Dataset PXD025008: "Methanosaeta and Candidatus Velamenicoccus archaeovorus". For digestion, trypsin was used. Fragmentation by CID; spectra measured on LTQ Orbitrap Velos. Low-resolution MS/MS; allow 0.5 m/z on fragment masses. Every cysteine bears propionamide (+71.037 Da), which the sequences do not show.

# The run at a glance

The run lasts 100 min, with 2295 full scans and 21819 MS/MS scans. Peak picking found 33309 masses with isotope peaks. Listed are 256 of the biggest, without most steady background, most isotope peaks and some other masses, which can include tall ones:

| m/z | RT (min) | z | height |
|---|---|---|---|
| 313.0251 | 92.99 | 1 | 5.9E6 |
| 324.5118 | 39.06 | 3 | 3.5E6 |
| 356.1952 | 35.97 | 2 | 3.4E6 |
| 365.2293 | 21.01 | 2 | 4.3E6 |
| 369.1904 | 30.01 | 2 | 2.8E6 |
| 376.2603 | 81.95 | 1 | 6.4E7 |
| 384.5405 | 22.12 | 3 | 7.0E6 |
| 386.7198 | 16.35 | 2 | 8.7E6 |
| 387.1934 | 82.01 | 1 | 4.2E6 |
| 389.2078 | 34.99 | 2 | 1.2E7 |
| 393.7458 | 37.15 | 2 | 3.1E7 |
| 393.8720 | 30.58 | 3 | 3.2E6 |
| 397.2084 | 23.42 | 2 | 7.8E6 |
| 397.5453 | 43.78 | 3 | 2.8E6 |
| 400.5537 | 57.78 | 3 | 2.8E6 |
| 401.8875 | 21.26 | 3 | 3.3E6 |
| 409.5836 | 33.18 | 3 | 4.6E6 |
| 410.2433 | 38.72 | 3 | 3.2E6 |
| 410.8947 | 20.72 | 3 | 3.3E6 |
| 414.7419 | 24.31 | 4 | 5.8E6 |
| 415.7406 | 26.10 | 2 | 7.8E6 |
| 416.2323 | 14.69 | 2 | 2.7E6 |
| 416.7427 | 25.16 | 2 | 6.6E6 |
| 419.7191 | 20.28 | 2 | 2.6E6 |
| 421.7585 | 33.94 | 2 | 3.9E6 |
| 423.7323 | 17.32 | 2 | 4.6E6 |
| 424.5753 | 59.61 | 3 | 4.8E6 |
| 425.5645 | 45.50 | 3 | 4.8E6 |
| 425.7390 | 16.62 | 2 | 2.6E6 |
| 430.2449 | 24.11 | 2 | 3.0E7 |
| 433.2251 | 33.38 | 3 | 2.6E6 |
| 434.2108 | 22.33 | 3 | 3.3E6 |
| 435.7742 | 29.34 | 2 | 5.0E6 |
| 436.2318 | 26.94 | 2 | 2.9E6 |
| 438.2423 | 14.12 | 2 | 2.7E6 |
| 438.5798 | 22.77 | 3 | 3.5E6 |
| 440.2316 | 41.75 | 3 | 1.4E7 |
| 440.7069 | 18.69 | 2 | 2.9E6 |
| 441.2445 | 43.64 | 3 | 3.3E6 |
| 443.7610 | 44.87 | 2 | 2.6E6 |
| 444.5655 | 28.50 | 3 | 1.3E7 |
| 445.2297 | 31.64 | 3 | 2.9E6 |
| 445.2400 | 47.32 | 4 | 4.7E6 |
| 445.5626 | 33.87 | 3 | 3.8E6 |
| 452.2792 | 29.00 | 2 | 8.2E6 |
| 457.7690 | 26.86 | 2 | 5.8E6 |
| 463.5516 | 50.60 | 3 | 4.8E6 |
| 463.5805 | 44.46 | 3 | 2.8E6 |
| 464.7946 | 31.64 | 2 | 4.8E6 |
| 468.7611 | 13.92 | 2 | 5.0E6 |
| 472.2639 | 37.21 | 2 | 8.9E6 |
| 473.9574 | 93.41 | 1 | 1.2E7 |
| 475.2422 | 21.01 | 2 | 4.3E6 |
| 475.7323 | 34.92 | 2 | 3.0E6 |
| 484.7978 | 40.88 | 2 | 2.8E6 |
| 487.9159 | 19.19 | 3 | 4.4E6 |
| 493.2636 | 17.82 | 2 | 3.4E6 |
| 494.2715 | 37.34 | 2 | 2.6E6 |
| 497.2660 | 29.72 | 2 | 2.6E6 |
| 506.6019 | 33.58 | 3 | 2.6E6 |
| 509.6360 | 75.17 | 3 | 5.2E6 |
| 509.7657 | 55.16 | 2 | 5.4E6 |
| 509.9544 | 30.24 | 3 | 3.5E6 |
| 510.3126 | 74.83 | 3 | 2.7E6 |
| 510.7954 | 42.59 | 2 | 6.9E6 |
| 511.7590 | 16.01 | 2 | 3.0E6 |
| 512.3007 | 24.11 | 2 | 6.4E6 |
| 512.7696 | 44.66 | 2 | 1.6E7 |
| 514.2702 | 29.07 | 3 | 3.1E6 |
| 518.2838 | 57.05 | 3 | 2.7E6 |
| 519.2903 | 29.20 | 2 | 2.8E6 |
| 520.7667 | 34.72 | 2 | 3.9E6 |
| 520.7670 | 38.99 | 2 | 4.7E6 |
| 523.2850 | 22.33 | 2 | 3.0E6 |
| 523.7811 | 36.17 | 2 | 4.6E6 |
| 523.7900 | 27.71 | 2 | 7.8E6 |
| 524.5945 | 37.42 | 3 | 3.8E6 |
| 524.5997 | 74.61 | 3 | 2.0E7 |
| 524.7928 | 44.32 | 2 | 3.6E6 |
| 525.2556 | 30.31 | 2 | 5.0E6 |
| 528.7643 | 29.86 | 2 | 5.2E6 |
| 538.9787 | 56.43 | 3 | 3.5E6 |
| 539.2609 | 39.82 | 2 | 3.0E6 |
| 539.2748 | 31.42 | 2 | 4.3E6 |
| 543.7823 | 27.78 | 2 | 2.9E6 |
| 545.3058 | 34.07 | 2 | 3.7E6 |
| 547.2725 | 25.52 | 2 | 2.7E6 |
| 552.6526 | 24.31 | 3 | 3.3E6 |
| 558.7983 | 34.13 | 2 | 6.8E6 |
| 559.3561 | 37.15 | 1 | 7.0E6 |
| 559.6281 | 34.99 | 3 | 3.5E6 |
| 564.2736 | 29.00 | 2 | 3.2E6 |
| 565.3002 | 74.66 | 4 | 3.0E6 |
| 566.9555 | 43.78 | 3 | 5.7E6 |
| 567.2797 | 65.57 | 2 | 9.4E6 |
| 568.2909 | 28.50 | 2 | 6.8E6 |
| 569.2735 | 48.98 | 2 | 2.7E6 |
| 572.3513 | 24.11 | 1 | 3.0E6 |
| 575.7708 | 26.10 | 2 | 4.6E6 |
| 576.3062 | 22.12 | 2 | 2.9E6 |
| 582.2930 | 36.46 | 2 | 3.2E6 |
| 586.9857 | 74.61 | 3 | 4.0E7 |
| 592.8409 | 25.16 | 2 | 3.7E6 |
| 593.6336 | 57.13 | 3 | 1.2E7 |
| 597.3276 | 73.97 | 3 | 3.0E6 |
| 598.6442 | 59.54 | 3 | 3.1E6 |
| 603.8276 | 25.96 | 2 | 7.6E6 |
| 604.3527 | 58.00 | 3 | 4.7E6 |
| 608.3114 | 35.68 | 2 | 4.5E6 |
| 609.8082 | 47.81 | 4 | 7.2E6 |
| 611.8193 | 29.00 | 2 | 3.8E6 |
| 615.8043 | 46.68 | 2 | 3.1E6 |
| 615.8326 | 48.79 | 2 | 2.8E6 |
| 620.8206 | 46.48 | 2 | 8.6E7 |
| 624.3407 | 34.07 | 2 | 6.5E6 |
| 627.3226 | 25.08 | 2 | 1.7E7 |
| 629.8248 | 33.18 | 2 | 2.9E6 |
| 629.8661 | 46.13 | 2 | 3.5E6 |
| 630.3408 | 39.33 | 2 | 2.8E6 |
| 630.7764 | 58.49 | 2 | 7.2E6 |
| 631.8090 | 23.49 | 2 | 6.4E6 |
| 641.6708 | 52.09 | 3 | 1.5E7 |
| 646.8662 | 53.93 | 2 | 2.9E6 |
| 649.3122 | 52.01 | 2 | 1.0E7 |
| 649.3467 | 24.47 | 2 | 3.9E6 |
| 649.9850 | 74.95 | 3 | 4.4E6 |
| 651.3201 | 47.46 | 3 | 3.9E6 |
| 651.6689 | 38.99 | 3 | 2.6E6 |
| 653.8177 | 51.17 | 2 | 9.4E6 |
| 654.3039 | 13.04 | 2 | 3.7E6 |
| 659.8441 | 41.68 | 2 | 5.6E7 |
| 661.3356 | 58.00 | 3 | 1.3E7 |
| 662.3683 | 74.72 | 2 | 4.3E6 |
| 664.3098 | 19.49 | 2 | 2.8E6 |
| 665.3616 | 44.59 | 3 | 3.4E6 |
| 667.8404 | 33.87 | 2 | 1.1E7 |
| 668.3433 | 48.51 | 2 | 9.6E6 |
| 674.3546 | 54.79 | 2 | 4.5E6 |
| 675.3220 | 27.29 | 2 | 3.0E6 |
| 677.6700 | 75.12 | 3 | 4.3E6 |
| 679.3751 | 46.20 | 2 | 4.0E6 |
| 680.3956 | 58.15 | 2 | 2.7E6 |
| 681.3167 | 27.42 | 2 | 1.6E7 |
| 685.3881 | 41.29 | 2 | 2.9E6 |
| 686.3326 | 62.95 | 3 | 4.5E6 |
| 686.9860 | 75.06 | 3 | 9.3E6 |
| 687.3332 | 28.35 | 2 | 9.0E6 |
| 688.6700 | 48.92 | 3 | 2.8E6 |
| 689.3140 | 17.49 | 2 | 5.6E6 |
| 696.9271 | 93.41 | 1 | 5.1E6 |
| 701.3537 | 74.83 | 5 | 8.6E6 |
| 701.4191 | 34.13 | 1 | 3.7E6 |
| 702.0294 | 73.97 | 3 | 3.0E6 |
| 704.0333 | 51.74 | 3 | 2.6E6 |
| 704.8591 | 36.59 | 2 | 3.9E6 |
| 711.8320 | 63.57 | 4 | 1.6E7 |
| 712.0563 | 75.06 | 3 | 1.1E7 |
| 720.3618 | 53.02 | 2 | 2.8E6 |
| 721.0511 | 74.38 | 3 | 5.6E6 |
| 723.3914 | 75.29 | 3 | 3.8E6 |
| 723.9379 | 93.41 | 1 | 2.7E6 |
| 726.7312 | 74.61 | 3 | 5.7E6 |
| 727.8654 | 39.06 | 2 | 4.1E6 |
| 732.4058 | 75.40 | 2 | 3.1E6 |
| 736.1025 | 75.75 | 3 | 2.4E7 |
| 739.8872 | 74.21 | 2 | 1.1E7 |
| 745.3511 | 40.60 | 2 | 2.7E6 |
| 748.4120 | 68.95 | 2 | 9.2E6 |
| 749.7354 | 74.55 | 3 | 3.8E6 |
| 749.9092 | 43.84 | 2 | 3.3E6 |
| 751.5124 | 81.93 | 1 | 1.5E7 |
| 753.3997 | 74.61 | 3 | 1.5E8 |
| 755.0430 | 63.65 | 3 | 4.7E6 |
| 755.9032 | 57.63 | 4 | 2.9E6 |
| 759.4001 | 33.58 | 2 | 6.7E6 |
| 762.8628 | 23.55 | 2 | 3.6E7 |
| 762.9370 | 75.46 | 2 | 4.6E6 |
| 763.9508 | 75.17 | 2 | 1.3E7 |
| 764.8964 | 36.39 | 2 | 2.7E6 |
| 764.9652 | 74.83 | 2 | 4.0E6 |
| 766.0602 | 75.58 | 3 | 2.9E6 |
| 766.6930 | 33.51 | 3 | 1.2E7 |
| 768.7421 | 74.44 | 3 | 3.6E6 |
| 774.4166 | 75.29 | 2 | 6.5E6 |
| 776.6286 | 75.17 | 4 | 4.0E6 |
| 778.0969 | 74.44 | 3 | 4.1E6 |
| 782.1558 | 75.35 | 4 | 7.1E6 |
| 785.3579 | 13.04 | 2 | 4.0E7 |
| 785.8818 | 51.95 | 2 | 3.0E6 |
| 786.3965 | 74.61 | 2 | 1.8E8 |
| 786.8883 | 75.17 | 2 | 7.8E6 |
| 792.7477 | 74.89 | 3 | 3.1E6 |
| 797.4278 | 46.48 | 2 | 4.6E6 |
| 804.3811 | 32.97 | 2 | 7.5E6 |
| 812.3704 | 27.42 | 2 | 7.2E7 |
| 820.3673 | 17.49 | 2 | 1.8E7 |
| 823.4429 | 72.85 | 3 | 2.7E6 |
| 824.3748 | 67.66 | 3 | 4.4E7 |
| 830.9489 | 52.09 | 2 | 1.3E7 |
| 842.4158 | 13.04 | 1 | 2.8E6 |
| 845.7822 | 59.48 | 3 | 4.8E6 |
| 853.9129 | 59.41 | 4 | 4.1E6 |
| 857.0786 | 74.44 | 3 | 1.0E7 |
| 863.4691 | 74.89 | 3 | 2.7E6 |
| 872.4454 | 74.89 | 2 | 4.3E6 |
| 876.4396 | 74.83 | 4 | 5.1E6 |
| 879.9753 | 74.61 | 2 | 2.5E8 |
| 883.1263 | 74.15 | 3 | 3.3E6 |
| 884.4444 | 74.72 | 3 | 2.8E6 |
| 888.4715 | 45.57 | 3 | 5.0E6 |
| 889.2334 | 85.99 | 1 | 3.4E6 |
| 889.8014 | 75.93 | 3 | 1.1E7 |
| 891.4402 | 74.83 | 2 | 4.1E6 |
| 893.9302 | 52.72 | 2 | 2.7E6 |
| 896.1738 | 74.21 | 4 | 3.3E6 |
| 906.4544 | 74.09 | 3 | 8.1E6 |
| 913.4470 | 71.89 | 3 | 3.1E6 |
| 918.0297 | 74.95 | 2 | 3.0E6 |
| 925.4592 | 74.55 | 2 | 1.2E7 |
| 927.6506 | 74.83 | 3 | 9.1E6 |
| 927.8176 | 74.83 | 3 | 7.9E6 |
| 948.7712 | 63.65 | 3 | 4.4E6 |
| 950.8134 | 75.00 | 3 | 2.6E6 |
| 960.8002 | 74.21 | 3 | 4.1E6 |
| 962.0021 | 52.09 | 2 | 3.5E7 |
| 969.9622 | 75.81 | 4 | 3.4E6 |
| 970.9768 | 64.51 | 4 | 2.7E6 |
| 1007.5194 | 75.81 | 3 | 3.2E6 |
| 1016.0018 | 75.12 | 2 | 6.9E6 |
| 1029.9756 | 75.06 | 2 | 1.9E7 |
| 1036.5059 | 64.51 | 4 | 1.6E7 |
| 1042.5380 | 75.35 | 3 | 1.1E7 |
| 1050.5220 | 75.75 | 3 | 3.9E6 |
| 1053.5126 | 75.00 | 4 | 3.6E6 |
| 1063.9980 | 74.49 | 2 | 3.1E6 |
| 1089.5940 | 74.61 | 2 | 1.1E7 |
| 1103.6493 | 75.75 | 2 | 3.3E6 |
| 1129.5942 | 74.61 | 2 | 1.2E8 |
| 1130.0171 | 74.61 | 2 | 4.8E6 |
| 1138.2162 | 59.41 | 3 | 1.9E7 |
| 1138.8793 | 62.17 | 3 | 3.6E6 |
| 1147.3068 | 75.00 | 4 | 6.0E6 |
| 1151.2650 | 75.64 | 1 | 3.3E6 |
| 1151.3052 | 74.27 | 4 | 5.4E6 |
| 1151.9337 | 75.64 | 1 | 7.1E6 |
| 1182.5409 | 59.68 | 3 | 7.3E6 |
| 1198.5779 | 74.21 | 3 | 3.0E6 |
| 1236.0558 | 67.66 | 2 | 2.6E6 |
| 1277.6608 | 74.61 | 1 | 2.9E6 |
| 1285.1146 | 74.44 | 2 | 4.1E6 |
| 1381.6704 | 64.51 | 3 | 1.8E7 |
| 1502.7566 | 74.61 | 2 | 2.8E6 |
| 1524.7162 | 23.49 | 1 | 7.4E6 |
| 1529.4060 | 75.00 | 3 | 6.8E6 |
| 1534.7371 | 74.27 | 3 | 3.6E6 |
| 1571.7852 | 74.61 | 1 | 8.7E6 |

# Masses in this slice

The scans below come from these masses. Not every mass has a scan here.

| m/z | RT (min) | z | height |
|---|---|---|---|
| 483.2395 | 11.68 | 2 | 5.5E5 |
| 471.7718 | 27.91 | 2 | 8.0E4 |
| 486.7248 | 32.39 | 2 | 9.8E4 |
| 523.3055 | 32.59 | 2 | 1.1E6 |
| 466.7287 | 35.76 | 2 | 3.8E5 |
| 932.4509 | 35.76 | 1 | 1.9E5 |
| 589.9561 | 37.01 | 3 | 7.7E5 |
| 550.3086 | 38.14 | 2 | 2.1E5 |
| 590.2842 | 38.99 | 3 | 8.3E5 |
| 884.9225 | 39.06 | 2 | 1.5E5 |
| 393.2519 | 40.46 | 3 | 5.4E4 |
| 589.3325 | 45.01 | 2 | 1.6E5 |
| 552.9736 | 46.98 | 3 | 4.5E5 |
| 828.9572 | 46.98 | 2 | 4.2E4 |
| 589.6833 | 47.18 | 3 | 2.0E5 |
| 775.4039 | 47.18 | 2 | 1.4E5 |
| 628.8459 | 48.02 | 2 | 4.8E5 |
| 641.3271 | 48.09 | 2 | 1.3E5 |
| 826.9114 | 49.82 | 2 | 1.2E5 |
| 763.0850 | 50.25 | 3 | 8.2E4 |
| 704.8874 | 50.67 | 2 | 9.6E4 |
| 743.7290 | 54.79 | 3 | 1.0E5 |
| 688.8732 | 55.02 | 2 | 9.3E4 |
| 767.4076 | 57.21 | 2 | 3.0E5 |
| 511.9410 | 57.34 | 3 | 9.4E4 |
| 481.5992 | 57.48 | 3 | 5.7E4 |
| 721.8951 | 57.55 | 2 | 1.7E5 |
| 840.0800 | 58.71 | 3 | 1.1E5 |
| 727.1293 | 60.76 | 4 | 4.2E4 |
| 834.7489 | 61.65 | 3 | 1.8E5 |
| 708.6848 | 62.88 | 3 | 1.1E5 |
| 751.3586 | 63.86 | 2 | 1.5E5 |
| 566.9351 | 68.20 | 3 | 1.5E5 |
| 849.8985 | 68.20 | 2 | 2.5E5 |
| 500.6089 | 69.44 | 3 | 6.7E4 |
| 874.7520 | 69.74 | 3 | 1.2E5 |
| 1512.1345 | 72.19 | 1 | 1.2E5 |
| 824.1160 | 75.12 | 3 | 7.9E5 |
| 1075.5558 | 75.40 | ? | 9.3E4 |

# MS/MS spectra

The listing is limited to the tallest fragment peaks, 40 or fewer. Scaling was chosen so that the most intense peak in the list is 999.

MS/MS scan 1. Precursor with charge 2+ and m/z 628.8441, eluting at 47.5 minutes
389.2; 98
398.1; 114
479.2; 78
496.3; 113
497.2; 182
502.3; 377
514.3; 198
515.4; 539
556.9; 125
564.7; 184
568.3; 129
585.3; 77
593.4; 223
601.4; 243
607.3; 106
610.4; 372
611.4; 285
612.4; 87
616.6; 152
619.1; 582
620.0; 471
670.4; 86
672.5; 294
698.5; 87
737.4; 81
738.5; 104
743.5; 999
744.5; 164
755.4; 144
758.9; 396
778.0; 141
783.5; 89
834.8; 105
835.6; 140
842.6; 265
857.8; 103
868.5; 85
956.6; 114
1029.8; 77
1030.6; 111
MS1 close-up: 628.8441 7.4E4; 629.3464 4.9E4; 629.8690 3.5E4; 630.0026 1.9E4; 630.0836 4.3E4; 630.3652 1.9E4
Fragment annotation:
mz,ion
389.2,y3 +ELK
502.3,y4 +L
601.4,y5 +V
672.5,y6 +A
743.5,y7 +A
842.6,y8 +V
956.6,y9 +N
479.2,y9++
593.4,y12++ +GDG
514.3,b6
585.3,b7 +A
755.4,b9 +AV
868.5,b10 +L
398.1,b5-NH3
496.3,b6-H2O
497.2,b6-NH3
568.3,b7-NH3
737.4,b9-H2O
738.5,b9-NH3
744.5,y7 13C
Assignment: AGDGNVAAVLELK
P(correct): 99%
Not ruled out: none found

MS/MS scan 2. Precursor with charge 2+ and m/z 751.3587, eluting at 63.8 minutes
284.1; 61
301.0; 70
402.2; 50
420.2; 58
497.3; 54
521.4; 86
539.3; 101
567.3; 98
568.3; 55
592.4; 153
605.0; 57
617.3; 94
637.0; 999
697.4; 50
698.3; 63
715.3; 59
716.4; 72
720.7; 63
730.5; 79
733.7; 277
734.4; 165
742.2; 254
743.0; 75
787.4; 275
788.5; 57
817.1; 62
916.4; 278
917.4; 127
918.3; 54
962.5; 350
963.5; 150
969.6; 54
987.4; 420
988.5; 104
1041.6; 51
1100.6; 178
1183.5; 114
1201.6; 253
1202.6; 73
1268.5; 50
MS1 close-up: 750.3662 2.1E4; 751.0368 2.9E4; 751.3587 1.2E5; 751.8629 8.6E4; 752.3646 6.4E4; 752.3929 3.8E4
Fragment annotation:
mz,ion
420.2,y3 +WSK
567.3,y4 +F
730.5,y5 +Y
787.4,y6 +G
916.4,y7 +E
987.4,y8 +A
1100.6,y9 +L
1201.6,y10 +T
301.0,b2 +WN
715.3,b6
1268.5,b10
969.6,y8-H2O
1183.5,y10-H2O
592.4,y10-H2O++
284.1,b2-NH3
497.3,b4-H2O
697.4,b6-H2O
698.3,b6-NH3
742.2,prec-H2O++
788.5,y6 13C
988.5,y8 13C
1202.6,y10 13C
Assignment: WNTLAEGYFWSK
P(correct): 99%
Not ruled out: none found

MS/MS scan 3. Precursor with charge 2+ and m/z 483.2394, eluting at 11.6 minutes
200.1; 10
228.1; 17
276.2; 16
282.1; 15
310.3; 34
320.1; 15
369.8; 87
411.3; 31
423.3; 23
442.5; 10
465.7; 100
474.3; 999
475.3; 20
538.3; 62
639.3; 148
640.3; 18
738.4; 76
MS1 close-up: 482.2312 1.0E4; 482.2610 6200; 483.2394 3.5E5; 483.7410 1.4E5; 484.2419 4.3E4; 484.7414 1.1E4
Fragment annotation:
mz,ion
276.2,y2 +TR
423.3,y3 +M(+15.99)
538.3,y4 +D
639.3,y5 +T
738.4,y6 +V
369.8,y6++
310.3,b3-NH3
411.3,b4-NH3
200.1,a2
474.3,prec-H2O++
640.3,y5 13C
Assignment: QVVTDM(+15.99)TR
P(correct): 99%
Not ruled out: none found

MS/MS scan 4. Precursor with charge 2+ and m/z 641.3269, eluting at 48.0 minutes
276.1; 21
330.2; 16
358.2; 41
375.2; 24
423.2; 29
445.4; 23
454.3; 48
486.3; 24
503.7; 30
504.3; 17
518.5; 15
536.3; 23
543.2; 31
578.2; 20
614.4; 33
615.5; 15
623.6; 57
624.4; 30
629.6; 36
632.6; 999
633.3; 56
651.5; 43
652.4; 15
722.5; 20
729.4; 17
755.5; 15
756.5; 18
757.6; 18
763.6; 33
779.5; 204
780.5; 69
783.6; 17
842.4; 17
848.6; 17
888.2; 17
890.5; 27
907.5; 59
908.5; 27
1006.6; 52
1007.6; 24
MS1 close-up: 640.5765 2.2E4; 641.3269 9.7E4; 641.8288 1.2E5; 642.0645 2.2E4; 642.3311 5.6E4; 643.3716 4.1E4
Fragment annotation:
mz,ion
423.2,y3 +FEK
536.3,y4 +I
651.5,y5 +D
722.5,y6 +A
779.5,y7 +G
907.5,y8 +Q
454.3,y8++
375.2,b3 +QFV
890.5,y8-NH3
358.2,b3-NH3
486.3,b4-NH3
543.2,b5-NH3
614.4,b6-NH3
632.6,prec-H2O++
615.5,b6-NH3 13C
652.4,y5 13C
780.5,y7 13C
908.5,y8 13C
Assignment: QFVQGADIFEK
P(correct): 99%
Not ruled out: none found

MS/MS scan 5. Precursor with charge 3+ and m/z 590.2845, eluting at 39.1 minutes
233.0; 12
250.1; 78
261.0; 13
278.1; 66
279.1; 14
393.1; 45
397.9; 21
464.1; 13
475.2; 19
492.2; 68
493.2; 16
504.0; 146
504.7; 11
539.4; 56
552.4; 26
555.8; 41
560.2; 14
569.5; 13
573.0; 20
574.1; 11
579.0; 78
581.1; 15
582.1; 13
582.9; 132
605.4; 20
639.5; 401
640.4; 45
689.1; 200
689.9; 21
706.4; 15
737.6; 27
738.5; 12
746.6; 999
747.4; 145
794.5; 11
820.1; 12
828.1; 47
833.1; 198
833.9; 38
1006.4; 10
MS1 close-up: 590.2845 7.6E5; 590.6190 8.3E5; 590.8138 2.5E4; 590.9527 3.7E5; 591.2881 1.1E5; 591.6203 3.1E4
Fragment annotation:
mz,ion
397.9,y7++
504.0,y9++ +PN(+0.98)
539.4,y10++ +A
582.9,y11++ +S
639.5,y12++ +I
689.1,y13++ +V
746.6,y14++ +D
828.1,y15++ +Y
552.4,y15+++
278.1,b2 +NY
393.1,b3 +D
492.2,b4 +V
605.4,b5 +I
250.1,a2
493.2,b4 13C
Assignment: NYDVISAPN(+0.98)GEEGFKK
P(correct): 95%
Not ruled out: none found

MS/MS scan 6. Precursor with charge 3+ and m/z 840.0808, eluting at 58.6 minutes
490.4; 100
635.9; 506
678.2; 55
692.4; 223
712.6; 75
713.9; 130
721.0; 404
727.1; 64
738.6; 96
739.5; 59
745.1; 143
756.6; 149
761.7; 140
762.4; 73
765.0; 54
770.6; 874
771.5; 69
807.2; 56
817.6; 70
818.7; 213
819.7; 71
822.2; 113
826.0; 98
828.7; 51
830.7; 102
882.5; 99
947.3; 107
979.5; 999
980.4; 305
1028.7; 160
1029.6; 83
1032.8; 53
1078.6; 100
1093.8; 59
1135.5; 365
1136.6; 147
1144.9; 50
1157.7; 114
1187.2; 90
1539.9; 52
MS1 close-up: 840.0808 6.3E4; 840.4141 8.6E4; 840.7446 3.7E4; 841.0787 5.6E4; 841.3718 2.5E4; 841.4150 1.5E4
Fragment annotation:
mz,ion
882.5,y8
979.5,y9 +P
490.4,y9++
1078.6,y10 +V
1135.5,y11 +G
635.9,b10++
692.4,b11++ +I
721.0,b12++ +G
1539.9,b13 +V
770.6,b13++
818.7,b14++ +P
678.2,y6-H2O
761.7,b13-H2O++
980.4,y9 13C
1136.6,y11 13C
Assignment: M(+15.99)HPEQQIINYIGVPSVDEYAAK
P(correct): 90%
Not ruled out: none found

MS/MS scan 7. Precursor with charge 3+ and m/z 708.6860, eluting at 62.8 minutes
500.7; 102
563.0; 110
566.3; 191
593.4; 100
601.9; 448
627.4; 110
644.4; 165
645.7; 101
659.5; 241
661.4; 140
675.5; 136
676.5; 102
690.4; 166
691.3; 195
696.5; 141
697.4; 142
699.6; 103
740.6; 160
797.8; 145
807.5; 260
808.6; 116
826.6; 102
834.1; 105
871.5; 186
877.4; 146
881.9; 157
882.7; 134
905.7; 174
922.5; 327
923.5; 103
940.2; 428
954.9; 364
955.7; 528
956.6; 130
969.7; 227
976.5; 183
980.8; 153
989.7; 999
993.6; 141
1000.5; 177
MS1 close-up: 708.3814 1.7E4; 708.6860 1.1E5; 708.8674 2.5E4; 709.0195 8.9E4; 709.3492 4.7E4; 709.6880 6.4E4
Fragment annotation:
mz,ion
644.4,y6
807.5,y7 +Y
922.5,y8 +D
993.6,y9 +A
563.0,y10++ +M
661.4,b5
871.5,b7 +PI
1000.5,b8 +E
566.3,b9++ +M
601.9,b10++ +A
659.5,b11++ +D
797.8,b13++ +YN
826.6,b14++ +G
940.2,b16++ +NL
989.7,b17++ +V
627.4,y11++ or y6-NH3
808.6,y7 13C
923.5,y8 13C
Assignment: REFLDPIEMADYNGNLVK
P(correct): 99%
Not ruled out: none found

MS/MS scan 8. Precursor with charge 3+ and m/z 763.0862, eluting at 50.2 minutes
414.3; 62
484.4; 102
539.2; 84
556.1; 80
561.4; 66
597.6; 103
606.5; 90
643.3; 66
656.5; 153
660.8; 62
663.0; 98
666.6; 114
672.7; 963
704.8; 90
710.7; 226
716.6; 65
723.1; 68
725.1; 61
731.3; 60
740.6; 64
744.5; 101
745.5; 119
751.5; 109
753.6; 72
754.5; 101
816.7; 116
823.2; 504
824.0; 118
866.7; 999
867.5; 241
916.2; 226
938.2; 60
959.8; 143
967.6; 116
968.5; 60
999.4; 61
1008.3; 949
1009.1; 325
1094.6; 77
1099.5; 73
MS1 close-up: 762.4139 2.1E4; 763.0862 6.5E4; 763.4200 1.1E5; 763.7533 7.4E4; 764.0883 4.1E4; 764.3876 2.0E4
Fragment annotation:
mz,ion
414.3,y4
656.5,y6 +LE
967.6,y9 +PTL
484.4,y9++
597.6,y11++ +PE
725.1,y13++ +RV
823.2,y15++ +PV
866.7,y16++ +S
916.2,y17++ +V
959.8,y18++ +S
1008.3,y19++ +P
672.7,y19+++
710.7,y20+++ +N
556.1,b6
643.3,b7 +S
740.6,b8 +P
1094.6,b11 +VRV
660.8,b13++ +PE
816.7,b16++ +PTL
968.5,y9 13C
Assignment: TGNPSVSPVRVPEPTLLEPAAR
P(correct): 99%
Not ruled out: none found

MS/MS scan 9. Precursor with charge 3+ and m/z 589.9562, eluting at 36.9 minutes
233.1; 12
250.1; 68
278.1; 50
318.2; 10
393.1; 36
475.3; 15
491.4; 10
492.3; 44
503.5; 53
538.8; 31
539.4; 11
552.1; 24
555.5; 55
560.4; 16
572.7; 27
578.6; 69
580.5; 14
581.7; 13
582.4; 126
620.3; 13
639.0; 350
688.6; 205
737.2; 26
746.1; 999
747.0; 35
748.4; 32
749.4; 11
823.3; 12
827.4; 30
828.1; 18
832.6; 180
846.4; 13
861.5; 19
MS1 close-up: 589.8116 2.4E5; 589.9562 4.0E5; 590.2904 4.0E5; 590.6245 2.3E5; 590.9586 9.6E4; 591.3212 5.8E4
Against scan 5, this peptide measures about 0.98 Da lighter. Recurring here: that scan's b2, b3, b4, y11++, y13++, y14++ and y15+++.
Fragment annotation:
mz,ion
503.5,y9++
538.8,y10++ +A
582.4,y11++ +S
639.0,y12++ +I
688.6,y13++ +V
746.1,y14++ +D
827.4,y15++ +Y
552.1,y15+++
278.1,b2 +NY
393.1,b3 +D
492.3,b4 +V
250.1,a2
Assignment: NYDVISAPNGEEGFKK
P(correct): 99%
Not ruled out: none found

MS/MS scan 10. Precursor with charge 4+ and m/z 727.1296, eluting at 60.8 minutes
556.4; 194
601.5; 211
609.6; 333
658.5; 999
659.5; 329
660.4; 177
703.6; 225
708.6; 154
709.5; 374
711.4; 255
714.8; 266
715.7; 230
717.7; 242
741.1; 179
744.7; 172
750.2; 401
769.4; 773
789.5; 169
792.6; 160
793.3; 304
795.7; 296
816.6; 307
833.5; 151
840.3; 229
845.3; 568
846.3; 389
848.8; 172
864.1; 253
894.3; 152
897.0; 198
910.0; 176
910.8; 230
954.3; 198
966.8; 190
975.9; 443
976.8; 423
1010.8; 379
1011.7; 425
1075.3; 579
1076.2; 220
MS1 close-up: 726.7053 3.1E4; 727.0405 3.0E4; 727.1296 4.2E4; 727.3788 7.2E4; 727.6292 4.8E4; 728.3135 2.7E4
Fragment annotation:
mz,ion
601.5,y7
658.5,y8 +G
795.7,y16++
845.3,y17++ +V
609.6,b11++
709.5,b13++ +VT
1010.8,b18++
1075.3,b19++ +K
769.4,b21+++ +VG
816.6,b23+++ +AA
840.3,b24+++ +A
897.0,b26+++ +AV
750.2,b20+++ or b14-H2O++
659.5,y8 13C
Assignment: NKGFQVAEEDVVTVM(+15.99)LEDKVGAAAAVAK
P(correct): 90%
Not ruled out: none found

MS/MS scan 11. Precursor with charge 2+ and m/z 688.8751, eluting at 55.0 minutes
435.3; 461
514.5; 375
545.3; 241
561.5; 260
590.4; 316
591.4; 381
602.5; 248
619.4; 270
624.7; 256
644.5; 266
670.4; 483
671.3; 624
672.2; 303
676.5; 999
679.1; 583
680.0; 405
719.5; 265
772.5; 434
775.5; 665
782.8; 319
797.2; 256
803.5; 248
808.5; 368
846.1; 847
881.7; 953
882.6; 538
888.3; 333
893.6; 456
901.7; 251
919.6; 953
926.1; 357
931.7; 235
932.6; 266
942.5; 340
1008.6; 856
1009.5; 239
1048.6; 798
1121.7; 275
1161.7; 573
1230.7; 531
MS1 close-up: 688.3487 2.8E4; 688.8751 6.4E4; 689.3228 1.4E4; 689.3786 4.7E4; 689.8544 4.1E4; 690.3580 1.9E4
Fragment annotation:
mz,ion
435.3,y3 +LFR
591.4,y5 +GV
719.5,y6 +Q
893.6,y7 +C
1008.6,y8 +D
1121.7,y9 +I
561.5,y9++
942.5,b9
1009.5,y8 13C
Assignment: VGVIDCQGVLFR
P(correct): 80%
Not ruled out: none found

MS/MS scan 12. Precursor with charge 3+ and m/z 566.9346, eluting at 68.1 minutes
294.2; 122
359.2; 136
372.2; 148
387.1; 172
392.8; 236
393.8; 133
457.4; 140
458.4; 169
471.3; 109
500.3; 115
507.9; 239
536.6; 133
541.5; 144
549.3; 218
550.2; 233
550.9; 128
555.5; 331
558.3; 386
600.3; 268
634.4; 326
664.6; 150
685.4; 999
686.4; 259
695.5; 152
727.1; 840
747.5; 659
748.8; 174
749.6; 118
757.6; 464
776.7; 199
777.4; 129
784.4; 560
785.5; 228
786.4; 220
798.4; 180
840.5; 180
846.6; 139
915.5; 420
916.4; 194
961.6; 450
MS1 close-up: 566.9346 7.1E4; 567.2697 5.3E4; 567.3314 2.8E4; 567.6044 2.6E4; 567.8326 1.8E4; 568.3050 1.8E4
Fragment annotation:
mz,ion
685.4,y5
784.4,y6 +V
392.8,y6++
550.2,y8++ +WE
664.6,y10++ +VE
757.6,y11++ +W
372.2,b3 +NAW
471.3,b4 +V
600.3,b5 +E
915.5,b7 +WE
458.4,b7++
507.9,b8++ +V
695.5,b11++ +NNF
457.4,y7++ or y3
686.4,y5 13C
785.5,y6 13C
916.4,b7 13C
Assignment: NAWVEWEVNNFYK
P(correct): 99%
Not ruled out: none found

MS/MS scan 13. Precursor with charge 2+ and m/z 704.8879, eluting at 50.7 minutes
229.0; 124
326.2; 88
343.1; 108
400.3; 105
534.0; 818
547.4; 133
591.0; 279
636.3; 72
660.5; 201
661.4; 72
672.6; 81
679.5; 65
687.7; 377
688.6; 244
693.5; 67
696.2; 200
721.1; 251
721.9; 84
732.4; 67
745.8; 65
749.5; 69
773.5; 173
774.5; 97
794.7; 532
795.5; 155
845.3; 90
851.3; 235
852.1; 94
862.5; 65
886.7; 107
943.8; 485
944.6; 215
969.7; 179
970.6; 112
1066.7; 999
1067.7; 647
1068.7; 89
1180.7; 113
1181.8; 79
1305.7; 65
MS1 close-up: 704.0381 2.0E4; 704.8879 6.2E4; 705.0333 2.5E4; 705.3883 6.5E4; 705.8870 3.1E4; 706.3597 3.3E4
Fragment annotation:
mz,ion
400.3,y4
547.4,y5 +F
660.5,y6 +L
773.5,y7 +I
969.7,y9 +PV
1066.7,y10 +P
534.0,y10++
1180.7,y11 +N
591.0,y11++
229.0,b2 +NN
343.1,b3 +N
636.3,b6 +PPV
749.5,b7 +I
862.5,b8 +L
732.4,b7-NH3
326.2,b3-NH3 or y3-NH3
696.2,prec-H2O++
661.4,y6 13C
774.5,y7 13C
970.6,y9 13C
1067.7,y10 13C
1181.8,y11 13C
Assignment: NNNPPVILFGAPR
P(correct): 99%
Not ruled out: none found

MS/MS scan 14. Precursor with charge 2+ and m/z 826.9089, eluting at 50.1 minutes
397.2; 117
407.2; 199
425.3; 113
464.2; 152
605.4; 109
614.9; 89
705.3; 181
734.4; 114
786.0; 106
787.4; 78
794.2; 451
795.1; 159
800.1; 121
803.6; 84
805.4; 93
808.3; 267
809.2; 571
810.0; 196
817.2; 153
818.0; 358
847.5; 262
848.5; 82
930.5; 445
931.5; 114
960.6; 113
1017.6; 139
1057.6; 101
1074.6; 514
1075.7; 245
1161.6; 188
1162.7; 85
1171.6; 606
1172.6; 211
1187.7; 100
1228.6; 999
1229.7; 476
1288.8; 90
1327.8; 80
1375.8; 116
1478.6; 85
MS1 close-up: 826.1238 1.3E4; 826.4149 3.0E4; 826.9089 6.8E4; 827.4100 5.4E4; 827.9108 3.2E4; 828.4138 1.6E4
Fragment annotation:
mz,ion
605.4,y5
734.4,y6 +E
930.5,y8 +PV
1017.6,y9 +S
1074.6,y10 +G
1171.6,y11 +P
1228.6,y12 +G
614.9,y12++
1327.8,y13 +V
425.3,b6
1478.6,b17
1057.6,y10-NH3
407.2,b6-H2O
464.2,b7-H2O
1161.6,b14-H2O
397.2,a6
818.0,prec-H2O++
931.5,y8 13C
1075.7,y10 13C
1162.7,b14-H2O 13C
1172.6,y11 13C
1229.7,y12 13C
Assignment: GPGGGVGPGSPVEMLADR
P(correct): 99%
Not ruled out: none found

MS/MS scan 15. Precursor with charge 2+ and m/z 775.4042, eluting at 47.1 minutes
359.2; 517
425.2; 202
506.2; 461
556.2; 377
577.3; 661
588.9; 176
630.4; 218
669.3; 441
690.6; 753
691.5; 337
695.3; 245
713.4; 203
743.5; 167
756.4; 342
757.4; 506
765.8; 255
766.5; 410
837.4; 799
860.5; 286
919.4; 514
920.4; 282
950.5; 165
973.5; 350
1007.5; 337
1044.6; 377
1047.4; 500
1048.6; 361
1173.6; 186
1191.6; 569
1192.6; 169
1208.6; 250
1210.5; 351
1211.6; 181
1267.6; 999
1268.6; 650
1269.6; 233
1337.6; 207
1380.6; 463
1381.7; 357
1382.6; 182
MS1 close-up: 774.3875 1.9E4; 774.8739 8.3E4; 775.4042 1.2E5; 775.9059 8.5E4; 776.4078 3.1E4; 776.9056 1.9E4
Fragment annotation:
mz,ion
359.2,y3 +PSR
506.2,y4 +M(+15.99)
577.3,y5 +A
837.4,y7 +FI
950.5,y8 +L
1007.5,y9 +G
1208.6,y12 +GGS
1337.6,y13 +E
669.3,y13++
713.4,b8
860.5,b9 +F
973.5,b10 +I
1044.6,b11 +A
1191.6,b12 +M(+15.99)
695.3,b8-H2O
1173.6,b12-H2O
766.5,prec-H2O++
1192.6,b12 13C
Assignment: VIEGGSGLFIAM(+15.99)PSR
P(correct): 99%
Not ruled out: none found

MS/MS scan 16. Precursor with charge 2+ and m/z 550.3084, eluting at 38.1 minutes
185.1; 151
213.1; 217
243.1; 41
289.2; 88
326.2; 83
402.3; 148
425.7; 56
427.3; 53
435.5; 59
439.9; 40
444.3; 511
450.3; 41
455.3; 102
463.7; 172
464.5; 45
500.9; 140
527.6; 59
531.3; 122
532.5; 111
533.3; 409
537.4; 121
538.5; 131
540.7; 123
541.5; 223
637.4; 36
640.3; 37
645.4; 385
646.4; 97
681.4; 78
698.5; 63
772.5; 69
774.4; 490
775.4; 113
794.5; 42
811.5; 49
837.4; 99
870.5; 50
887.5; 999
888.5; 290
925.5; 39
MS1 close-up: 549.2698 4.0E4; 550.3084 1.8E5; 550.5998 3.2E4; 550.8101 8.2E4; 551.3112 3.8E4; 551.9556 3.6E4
Fragment annotation:
mz,ion
289.2,y2 +NR
402.3,y3 +L
531.3,y4 +E
645.4,y5 +N
774.4,y6 +E
887.5,y7 +L
444.3,y7++
500.9,y8++ +L
213.1,b2 +VL
326.2,b3 +L
455.3,b4 +E
698.5,b6 +NE
811.5,b7 +L
925.5,b8 +N
870.5,y7-NH3
681.4,b6-NH3
794.5,b7-NH3
185.1,a2
427.3,a4
541.5,prec-H2O++
646.4,y5 13C
775.4,y6 13C
888.5,y7 13C
Assignment: VLLENELNR
P(correct): 99%
Not ruled out: none found

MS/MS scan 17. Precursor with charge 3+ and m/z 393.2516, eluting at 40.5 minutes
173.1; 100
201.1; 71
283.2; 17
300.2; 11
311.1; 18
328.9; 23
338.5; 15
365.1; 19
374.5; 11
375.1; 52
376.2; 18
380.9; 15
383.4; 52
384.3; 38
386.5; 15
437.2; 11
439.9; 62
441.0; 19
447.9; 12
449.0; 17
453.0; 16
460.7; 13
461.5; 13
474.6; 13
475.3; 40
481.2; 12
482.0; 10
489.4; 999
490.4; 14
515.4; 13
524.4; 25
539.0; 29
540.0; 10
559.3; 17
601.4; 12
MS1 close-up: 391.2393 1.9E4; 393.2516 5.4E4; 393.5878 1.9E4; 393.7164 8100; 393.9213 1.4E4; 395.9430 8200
Fragment annotation: no ion series assigned
Assignment: unknown

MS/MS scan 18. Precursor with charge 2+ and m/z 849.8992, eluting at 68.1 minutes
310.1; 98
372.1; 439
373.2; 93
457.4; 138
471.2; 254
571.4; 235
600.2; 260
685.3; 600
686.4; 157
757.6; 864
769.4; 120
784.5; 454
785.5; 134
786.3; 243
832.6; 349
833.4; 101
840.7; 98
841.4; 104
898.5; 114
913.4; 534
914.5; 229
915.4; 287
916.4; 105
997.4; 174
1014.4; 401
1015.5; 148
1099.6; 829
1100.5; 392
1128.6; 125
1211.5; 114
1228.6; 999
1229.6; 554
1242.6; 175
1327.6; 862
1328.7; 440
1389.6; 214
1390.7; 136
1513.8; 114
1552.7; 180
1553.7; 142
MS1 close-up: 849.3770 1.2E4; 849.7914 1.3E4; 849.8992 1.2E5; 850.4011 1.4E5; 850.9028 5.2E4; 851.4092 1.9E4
The same neutral mass as scan 12, at another charge and at about the same time. Recurring here: that scan's b3, b4, b5, b7, y5, y6 and y11++.
Fragment annotation:
mz,ion
310.1,y2 +YK
571.4,y4 +NF
685.3,y5 +N
784.5,y6 +V
913.4,y7 +E
1099.6,y8 +W
1228.6,y9 +E
1327.6,y10 +V
1513.8,y11 +W
757.6,y11++
372.1,b3 +NAW
471.2,b4 +V
600.2,b5 +E
786.3,b6 +W
915.4,b7 +E
1014.4,b8 +V
1128.6,b9 +N
1242.6,b10 +N
1389.6,b11 +F
1552.7,b12 +Y
1211.5,y9-NH3
769.4,b6-NH3
997.4,b8-NH3
457.4,y3 or y7++
840.7,prec-H2O++
373.2,b3 13C
686.4,y5 13C
785.5,y6 13C
914.5,y7 13C
916.4,b7 13C
1015.5,b8 13C
1100.5,y8 13C
1229.6,y9 13C
1328.7,y10 13C
1390.7,b11 13C
1553.7,b12 13C
Assignment: NAWVEWEVNNFYK
P(correct): 99%
Not ruled out: none found

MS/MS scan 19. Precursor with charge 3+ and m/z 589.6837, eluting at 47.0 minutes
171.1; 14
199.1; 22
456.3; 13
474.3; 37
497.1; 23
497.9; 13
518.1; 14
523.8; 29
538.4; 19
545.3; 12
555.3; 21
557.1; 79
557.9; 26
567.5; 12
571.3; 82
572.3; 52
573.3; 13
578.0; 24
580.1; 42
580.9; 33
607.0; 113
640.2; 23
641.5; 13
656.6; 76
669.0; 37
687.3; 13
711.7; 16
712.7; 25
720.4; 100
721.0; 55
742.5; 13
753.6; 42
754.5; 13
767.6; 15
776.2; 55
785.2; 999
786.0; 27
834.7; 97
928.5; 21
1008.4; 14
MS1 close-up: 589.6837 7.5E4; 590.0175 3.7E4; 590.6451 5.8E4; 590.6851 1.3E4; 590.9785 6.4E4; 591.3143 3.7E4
Fragment annotation:
mz,ion
607.0,y12++
656.6,y13++ +V
720.4,y14++ +Q
785.2,y15++ +E
523.8,y15+++
834.7,y16++ +V
199.1,b2 +VV
555.3,b5 +EQV
Assignment: VVEQVVGAVAKQELVAK
P(correct): 99%
Not ruled out: none found

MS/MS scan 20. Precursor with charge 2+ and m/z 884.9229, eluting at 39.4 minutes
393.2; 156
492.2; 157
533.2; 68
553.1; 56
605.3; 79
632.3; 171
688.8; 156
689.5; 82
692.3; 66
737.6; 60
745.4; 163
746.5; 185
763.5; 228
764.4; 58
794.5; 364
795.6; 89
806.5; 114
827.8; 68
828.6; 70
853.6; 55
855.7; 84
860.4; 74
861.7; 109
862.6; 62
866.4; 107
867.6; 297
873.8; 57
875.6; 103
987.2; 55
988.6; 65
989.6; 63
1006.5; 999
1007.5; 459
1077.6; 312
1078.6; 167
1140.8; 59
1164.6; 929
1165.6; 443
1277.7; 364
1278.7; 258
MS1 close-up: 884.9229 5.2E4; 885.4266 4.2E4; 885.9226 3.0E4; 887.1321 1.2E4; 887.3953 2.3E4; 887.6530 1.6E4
The same neutral mass as scan 5, in a different charge state and at about the same time. Shared peaks include scan 5's b3, b4, b5 and y13++.
Fragment annotation:
mz,ion
794.5,y7
1006.5,y9 +PN(+0.98)
1077.6,y10 +A
1164.6,y11 +S
1277.7,y12 +I
688.8,y13++ +V
393.2,b3 +NYD
492.2,b4 +V
605.3,b5 +I
692.3,b6 +S
763.5,b7 +A
860.4,b8 +P
988.6,y9-H2O
745.4,b7-H2O
746.5,y14++ or b7-NH3
764.4,b7 13C
795.6,y7 13C
1007.5,y9 13C
1078.6,y10 13C
1165.6,y11 13C
1278.7,y12 13C
Assignment: NYDVISAPN(+0.98)GEEGFKK
P(correct): 95%
Not ruled out: none found

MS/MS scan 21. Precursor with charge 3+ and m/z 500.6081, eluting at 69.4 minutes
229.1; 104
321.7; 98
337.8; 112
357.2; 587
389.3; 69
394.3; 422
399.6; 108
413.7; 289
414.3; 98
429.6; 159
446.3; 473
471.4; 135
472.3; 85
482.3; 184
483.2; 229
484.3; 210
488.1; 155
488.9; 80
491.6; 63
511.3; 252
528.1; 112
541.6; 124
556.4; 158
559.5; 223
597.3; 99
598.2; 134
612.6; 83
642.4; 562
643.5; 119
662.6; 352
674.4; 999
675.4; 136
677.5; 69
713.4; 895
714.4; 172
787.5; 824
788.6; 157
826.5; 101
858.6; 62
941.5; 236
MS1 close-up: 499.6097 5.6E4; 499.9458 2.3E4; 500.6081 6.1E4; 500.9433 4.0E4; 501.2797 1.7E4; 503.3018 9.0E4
Fragment annotation:
mz,ion
389.3,y3 +LEK
446.3,y4 +G
674.4,y6 +DL
337.8,y6++
787.5,y7 +I
394.3,y7++
858.6,y8 +A
511.3,b5
642.4,b6 +M
713.4,b7 +A
357.2,b7++
826.5,b8 +I
413.7,b8++
941.5,b9 +D
471.4,b9++
528.1,b10++ +L
556.4,b11++ +G
677.5,b13++ +LE
559.5,y5 or y10++
643.5,b6 13C
675.4,y6 13C
714.4,b7 13C
788.6,y7 13C
Assignment: APLTQMAIDLGLEK
P(correct): 99%
Not ruled out: none found

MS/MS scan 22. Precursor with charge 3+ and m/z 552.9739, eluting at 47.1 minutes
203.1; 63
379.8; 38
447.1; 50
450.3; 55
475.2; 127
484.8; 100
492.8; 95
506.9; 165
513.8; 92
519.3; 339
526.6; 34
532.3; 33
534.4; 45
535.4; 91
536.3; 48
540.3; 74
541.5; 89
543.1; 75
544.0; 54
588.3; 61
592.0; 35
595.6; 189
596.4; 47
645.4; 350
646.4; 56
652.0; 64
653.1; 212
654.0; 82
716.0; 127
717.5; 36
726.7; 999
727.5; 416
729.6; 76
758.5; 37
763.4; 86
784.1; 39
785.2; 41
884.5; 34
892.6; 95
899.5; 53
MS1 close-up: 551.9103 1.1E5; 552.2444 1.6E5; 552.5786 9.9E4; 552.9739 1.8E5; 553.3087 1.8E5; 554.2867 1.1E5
Fragment annotation:
mz,ion
475.2,y4
588.3,y5 +I
645.4,y6 +G
758.5,y7 +I
379.8,y7++
652.0,y12++
716.0,y13++ +K
899.5,b8
450.3,b8++
506.9,b9++ +I
535.4,b10++ +G
592.0,b11++ +I
763.4,y14-H2O++
646.4,y6 13C
Assignment: ILKPEGFNIGINEGR
P(correct): 99%
Not ruled out: none found

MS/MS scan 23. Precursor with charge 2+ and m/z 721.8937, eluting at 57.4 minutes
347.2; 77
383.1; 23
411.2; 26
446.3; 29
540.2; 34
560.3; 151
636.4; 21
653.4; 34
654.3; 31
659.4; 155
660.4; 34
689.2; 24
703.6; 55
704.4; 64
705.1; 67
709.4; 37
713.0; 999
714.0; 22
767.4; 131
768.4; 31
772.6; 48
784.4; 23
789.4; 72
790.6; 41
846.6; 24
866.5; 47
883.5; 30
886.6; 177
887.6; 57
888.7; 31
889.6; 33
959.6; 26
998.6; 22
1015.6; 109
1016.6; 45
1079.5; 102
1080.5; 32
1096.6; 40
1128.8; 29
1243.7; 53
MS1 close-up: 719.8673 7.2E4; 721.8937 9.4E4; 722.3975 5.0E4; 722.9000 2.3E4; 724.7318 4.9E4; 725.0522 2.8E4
Fragment annotation:
mz,ion
347.2,y3 +SIK
446.3,y4 +V
560.3,y5 +N
659.4,y6 +V
772.6,y7 +L
886.6,y8 +N
1015.6,y9 +E
1128.8,y10 +L
1243.7,y11 +D
784.4,b7
883.5,b8 +V
1096.6,b10 +NV
998.6,y9-NH3
411.2,b4-NH3
540.2,b5-NH3
653.4,b6-H2O
767.4,b7-NH3
866.5,b8-NH3
1079.5,b10-NH3
713.0,prec-H2O++
660.4,y6 13C
768.4,b7-NH3 13C
887.6,y8 13C
1016.6,y9 13C
1080.5,b10-NH3 13C
Assignment: QADLENLVNVSIK
P(correct): 99%
Not ruled out: none found

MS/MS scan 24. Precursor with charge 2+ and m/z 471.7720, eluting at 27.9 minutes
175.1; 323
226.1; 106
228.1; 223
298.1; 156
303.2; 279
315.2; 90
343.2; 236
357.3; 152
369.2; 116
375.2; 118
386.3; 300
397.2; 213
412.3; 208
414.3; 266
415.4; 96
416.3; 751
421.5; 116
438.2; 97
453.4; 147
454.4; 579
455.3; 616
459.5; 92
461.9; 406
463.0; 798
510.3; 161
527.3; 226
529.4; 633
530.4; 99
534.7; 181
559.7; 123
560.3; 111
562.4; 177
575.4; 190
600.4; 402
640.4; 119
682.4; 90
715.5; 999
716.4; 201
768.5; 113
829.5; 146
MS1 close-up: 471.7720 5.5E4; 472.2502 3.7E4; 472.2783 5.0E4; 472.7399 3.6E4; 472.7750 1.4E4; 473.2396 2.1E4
Fragment annotation:
mz,ion
175.1,y1 +R
303.2,y2 +Q
416.3,y3 +I
529.4,y4 +L
600.4,y5 +A
715.5,y6 +D
829.5,y7 +N
228.1,b2 +LN
343.2,b3 +D
414.3,b4 +A
527.3,b5 +L
640.4,b6 +I
768.5,b7 +Q
397.2,b4-NH3
510.3,b5-NH3
315.2,a3
463.0,prec-H2O++
530.4,y4 13C
716.4,y6 13C
Assignment: LNDALIQR
P(correct): 99%
Not ruled out: none found

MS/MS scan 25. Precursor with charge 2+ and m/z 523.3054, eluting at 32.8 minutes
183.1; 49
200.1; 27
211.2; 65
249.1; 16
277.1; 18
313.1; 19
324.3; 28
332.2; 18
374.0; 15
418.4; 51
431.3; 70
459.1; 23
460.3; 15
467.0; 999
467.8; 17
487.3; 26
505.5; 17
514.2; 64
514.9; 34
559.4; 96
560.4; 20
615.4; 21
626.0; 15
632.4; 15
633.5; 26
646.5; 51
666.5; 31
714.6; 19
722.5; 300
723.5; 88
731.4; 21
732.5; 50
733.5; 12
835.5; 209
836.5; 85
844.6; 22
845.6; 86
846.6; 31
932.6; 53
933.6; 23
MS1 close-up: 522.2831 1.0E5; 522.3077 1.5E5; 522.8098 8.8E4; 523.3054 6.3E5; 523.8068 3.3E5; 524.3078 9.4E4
Fragment annotation:
mz,ion
332.2,y3 +NAK
431.3,y4 +V
559.4,y5 +Q
722.5,y6 +Y
835.5,y7 +I
418.4,y7++
932.6,y8 +P
467.0,y8++
211.2,b2 +LP
324.3,b3 +I
487.3,b4 +Y
615.4,b5 +Q
183.1,a2
560.4,y5 13C
723.5,y6 13C
836.5,y7 13C
933.6,y8 13C
Assignment: LPIYQVNAK
P(correct): 99%
Not ruled out: none found

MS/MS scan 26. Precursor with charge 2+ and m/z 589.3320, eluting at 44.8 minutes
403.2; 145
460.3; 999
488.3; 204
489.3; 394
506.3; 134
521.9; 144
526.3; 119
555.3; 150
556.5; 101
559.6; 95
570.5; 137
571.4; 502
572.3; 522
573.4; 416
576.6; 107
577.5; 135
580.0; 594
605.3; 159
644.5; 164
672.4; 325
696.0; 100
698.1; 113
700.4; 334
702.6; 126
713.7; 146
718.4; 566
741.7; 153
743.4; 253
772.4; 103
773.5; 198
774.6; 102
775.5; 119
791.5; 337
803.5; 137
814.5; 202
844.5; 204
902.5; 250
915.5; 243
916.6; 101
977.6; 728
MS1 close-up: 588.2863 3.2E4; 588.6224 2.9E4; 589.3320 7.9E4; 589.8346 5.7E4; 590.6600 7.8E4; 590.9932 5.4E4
Fragment annotation:
mz,ion
403.2,y3 +VER
460.3,y4 +G
573.4,y5 +L
672.4,y6 +V
743.4,y7 +A
814.5,y8 +A
977.6,y9 +Y
489.3,y9++
506.3,b5
605.3,b6 +V
718.4,b7 +L
775.5,b8 +G
488.3,b5-H2O
700.4,b7-H2O
580.0,prec-H2O++
Assignment: TVYAAVLGVER
P(correct): 99%
Not ruled out: none found

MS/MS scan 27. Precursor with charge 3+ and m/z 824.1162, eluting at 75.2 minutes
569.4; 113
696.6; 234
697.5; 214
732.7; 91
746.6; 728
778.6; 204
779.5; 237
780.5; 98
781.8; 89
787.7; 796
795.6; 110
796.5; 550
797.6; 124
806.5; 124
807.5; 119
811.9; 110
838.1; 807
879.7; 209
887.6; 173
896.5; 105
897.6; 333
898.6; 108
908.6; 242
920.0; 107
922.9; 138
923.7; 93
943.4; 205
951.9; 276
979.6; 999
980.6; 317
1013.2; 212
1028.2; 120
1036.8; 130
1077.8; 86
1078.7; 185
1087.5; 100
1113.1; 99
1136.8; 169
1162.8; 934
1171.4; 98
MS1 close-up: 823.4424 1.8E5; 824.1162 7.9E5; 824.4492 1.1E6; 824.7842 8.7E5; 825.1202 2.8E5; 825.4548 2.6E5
Fragment annotation:
mz,ion
779.5,y6
908.6,y7 +E
979.6,y8 +A
1078.7,y9 +V
787.7,y14++
838.1,y15++ +T
887.6,y16++ +V
922.9,y17++ +A
951.9,y18++ +G
1036.8,y20++ +GL
1087.5,y21++ +T
1136.8,y22++ +V
569.4,b6
796.5,b9 +GAV
897.6,b10 +T
746.6,b16++
920.0,b19++ +AEF
1013.2,b20++ +W
1077.8,b21++ +E
1162.8,b23++ +GL
778.6,y14-H2O++ or b9-H2O
780.5,y6 13C
797.6,b9 13C
898.6,b10 13C
980.6,y8 13C
Assignment: VVVTGLGAVTPLGNNVAEFWEGLK
P(correct): 99%
Not ruled out: none found

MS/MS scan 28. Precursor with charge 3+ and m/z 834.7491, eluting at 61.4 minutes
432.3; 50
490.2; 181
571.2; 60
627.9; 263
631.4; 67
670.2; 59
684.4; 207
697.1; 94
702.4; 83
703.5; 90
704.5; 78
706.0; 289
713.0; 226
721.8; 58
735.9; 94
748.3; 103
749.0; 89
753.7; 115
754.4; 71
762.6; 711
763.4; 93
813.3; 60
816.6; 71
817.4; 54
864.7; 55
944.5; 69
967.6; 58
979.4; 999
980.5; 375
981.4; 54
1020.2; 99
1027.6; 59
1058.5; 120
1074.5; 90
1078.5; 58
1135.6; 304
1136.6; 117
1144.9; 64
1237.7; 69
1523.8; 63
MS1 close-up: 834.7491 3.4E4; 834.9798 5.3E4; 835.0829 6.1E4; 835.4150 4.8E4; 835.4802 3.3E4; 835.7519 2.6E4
Relative to scan 6, this peptide measures about 16.00 Da lighter. Recurring here: scan 6's y9, y9++, y10 and y11. Shifted by that mass, divided by the ion's charge: scan 6's b10++ to 627.9, b11++ to 684.4, b12++ to 713.0, b13 to 1523.8, b13++ to 762.6.
Fragment annotation:
mz,ion
979.4,y9
490.2,y9++
1078.5,y10 +V
1135.6,y11 +G
627.9,b10++
684.4,b11++ +I
713.0,b12++ +G
1523.8,b13 +V
762.6,b13++
1074.5,b9-NH3
1237.7,b10-NH3
980.5,y9 13C
1136.6,y11 13C
Assignment: MHPEQQIINYIGVPSVDEYAAK
P(correct): 90%
Not ruled out: none found

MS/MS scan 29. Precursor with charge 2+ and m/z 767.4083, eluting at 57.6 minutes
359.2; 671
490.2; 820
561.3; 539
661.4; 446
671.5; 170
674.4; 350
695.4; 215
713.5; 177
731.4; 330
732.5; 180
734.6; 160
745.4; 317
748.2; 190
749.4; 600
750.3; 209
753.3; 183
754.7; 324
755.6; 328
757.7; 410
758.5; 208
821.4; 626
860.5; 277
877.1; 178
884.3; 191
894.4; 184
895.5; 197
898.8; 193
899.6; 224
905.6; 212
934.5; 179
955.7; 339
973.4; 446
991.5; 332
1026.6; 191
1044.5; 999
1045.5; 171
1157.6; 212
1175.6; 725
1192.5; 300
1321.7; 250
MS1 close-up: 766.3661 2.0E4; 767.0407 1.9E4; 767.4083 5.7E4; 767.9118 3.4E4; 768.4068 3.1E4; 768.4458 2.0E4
Against scan 15, this peptide measures about 15.99 Da lighter. The peaks in common include that scan's b8, b9, b10, b11 and y3. Shifted by that mass: scan 15's b12 to 1175.6, y4 to 490.2, y5 to 561.3, y7 to 821.4, y8 to 934.5.
Fragment annotation:
mz,ion
359.2,y3 +PSR
490.2,y4 +M
561.3,y5 +A
674.4,y6 +I
821.4,y7 +F
934.5,y8 +L
991.5,y9 +G
1192.5,y12 +GGS
1321.7,y13 +E
661.4,y13++
713.5,b8
860.5,b9 +F
973.4,b10 +I
1044.5,b11 +A
1175.6,b12 +M
695.4,b8-H2O
1026.6,b11-H2O
1157.6,b12-H2O
1045.5,b11 13C
Assignment: VIEGGSGLFIAMPSR
P(correct): 99%
Not ruled out: none found

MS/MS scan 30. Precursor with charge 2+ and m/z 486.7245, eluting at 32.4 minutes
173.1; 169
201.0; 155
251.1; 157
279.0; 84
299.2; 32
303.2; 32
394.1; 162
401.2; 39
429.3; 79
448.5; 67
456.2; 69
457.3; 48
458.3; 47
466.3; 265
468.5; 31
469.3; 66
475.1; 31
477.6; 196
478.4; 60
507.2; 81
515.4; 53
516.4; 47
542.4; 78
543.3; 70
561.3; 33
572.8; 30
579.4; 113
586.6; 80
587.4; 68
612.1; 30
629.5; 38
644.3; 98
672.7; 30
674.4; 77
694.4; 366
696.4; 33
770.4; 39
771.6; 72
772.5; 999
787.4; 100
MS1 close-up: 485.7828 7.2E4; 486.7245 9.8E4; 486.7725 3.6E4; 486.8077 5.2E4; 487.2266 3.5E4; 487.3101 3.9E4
Fragment annotation:
mz,ion
303.2,y2 +QR
466.3,y3 +Y
579.4,y4 +I
694.4,y5 +D
429.3,y6++ +Y
279.0,b2 +DY
394.1,b3 +D
507.2,b4 +I
561.3,y4-H2O
251.1,a2
477.6,prec-H2O++
Assignment: DYDIYQR
P(correct): 99%
Not ruled out: none found

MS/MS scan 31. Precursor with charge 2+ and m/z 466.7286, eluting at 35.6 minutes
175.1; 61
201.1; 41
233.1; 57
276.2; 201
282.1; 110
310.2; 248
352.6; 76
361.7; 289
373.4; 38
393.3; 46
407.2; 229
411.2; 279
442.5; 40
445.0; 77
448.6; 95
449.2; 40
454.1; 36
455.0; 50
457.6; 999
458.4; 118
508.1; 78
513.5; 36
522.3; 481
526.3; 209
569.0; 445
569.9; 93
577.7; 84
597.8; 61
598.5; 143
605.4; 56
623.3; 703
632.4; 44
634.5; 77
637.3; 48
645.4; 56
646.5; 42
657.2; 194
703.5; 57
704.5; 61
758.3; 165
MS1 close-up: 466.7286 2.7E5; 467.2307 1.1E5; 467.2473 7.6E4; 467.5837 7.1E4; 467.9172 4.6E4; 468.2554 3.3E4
Fragment annotation:
mz,ion
175.1,y1 +R
276.2,y2 +T
407.2,y3 +M
522.3,y4 +D
623.3,y5 +T
361.7,y6++ +V
310.2,b3 +(-17.03)-QVV
411.2,b4 +T
526.3,b5 +D
657.2,b6 +M
758.3,b7 +T
393.3,b4-H2O
508.1,b5-H2O
282.1,a3
457.6,prec-H2O++
Assignment: (-17.03)-QVVTDMTR
P(correct): 99%
Not ruled out: none found

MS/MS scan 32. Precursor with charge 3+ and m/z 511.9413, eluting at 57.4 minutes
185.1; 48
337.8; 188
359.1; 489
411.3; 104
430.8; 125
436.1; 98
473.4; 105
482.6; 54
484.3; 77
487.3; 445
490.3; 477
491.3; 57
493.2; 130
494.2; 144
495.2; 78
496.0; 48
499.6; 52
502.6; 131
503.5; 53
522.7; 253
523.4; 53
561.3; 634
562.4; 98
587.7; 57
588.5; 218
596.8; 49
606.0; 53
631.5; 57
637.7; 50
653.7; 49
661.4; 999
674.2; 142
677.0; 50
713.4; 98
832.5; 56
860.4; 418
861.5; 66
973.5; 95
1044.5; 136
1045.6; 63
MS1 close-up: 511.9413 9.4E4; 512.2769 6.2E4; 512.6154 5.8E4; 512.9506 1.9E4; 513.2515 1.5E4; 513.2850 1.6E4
Same neutral mass as scan 29, at another charge and at about the same time. The peaks in common include that scan's b9, b10, b11, y3, y4, y5, y6 and y13++.
Fragment annotation:
mz,ion
359.1,y3 +PSR
490.3,y4 +M
561.3,y5 +A
674.2,y6 +I
337.8,y6++
411.3,y7++ +F
596.8,y12++
661.4,y13++ +E
713.4,b8
860.4,b9 +F
430.8,b9++
973.5,b10 +I
487.3,b10++
1044.5,b11 +A
522.7,b11++
588.5,b12++ +M
185.1,a2
491.3,y4 13C
562.4,y5 13C
861.5,b9 13C
1045.6,b11 13C
Assignment: VIEGGSGLFIAMPSR
P(correct): 99%
Not ruled out: none found

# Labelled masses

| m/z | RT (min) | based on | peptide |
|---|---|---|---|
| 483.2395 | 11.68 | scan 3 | QVVTDM(+15.99)TR |
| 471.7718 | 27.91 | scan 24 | LNDALIQR |
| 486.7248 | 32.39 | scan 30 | DYDIYQR |
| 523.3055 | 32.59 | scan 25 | LPIYQVNAK |
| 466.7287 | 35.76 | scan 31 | (-17.03)-QVVTDMTR |
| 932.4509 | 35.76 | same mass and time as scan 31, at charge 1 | (-17.03)-QVVTDMTR |
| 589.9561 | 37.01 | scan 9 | NYDVISAPNGEEGFKK |
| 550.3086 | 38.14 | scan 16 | VLLENELNR |
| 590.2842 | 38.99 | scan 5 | NYDVISAPN(+0.98)GEEGFKK |
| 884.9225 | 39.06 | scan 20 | NYDVISAPN(+0.98)GEEGFKK |
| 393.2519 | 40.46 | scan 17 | unassigned |
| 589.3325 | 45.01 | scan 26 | TVYAAVLGVER |
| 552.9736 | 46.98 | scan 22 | ILKPEGFNIGINEGR |
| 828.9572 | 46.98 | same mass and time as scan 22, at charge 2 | ILKPEGFNIGINEGR |
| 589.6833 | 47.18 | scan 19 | VVEQVVGAVAKQELVAK |
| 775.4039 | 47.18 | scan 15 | VIEGGSGLFIAM(+15.99)PSR |
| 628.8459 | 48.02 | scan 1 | AGDGNVAAVLELK |
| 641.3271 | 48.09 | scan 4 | QFVQGADIFEK |
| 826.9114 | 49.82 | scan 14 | GPGGGVGPGSPVEMLADR |
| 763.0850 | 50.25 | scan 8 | TGNPSVSPVRVPEPTLLEPAAR |
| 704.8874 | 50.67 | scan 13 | NNNPPVILFGAPR |
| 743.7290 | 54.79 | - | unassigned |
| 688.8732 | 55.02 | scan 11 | VGVIDCQGVLFR (uncertain) |
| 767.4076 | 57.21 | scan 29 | VIEGGSGLFIAMPSR |
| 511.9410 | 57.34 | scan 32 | VIEGGSGLFIAMPSR |
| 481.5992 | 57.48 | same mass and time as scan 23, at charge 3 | QADLENLVNVSIK |
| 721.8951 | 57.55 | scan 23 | QADLENLVNVSIK |
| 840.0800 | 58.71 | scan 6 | M(+15.99)HPEQQIINYIGVPSVDEYAAK |
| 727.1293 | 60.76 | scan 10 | NKGFQVAEEDVVTVM(+15.99)LEDKVGAAAAVAK |
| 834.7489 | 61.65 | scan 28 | MHPEQQIINYIGVPSVDEYAAK |
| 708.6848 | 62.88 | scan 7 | REFLDPIEMADYNGNLVK |
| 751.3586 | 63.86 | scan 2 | WNTLAEGYFWSK |
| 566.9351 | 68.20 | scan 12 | NAWVEWEVNNFYK |
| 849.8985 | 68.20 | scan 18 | NAWVEWEVNNFYK |
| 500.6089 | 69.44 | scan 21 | APLTQMAIDLGLEK |
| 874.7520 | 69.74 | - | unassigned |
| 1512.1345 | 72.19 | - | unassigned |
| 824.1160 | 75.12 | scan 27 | VVVTGLGAVTPLGNNVAEFWEGLK |
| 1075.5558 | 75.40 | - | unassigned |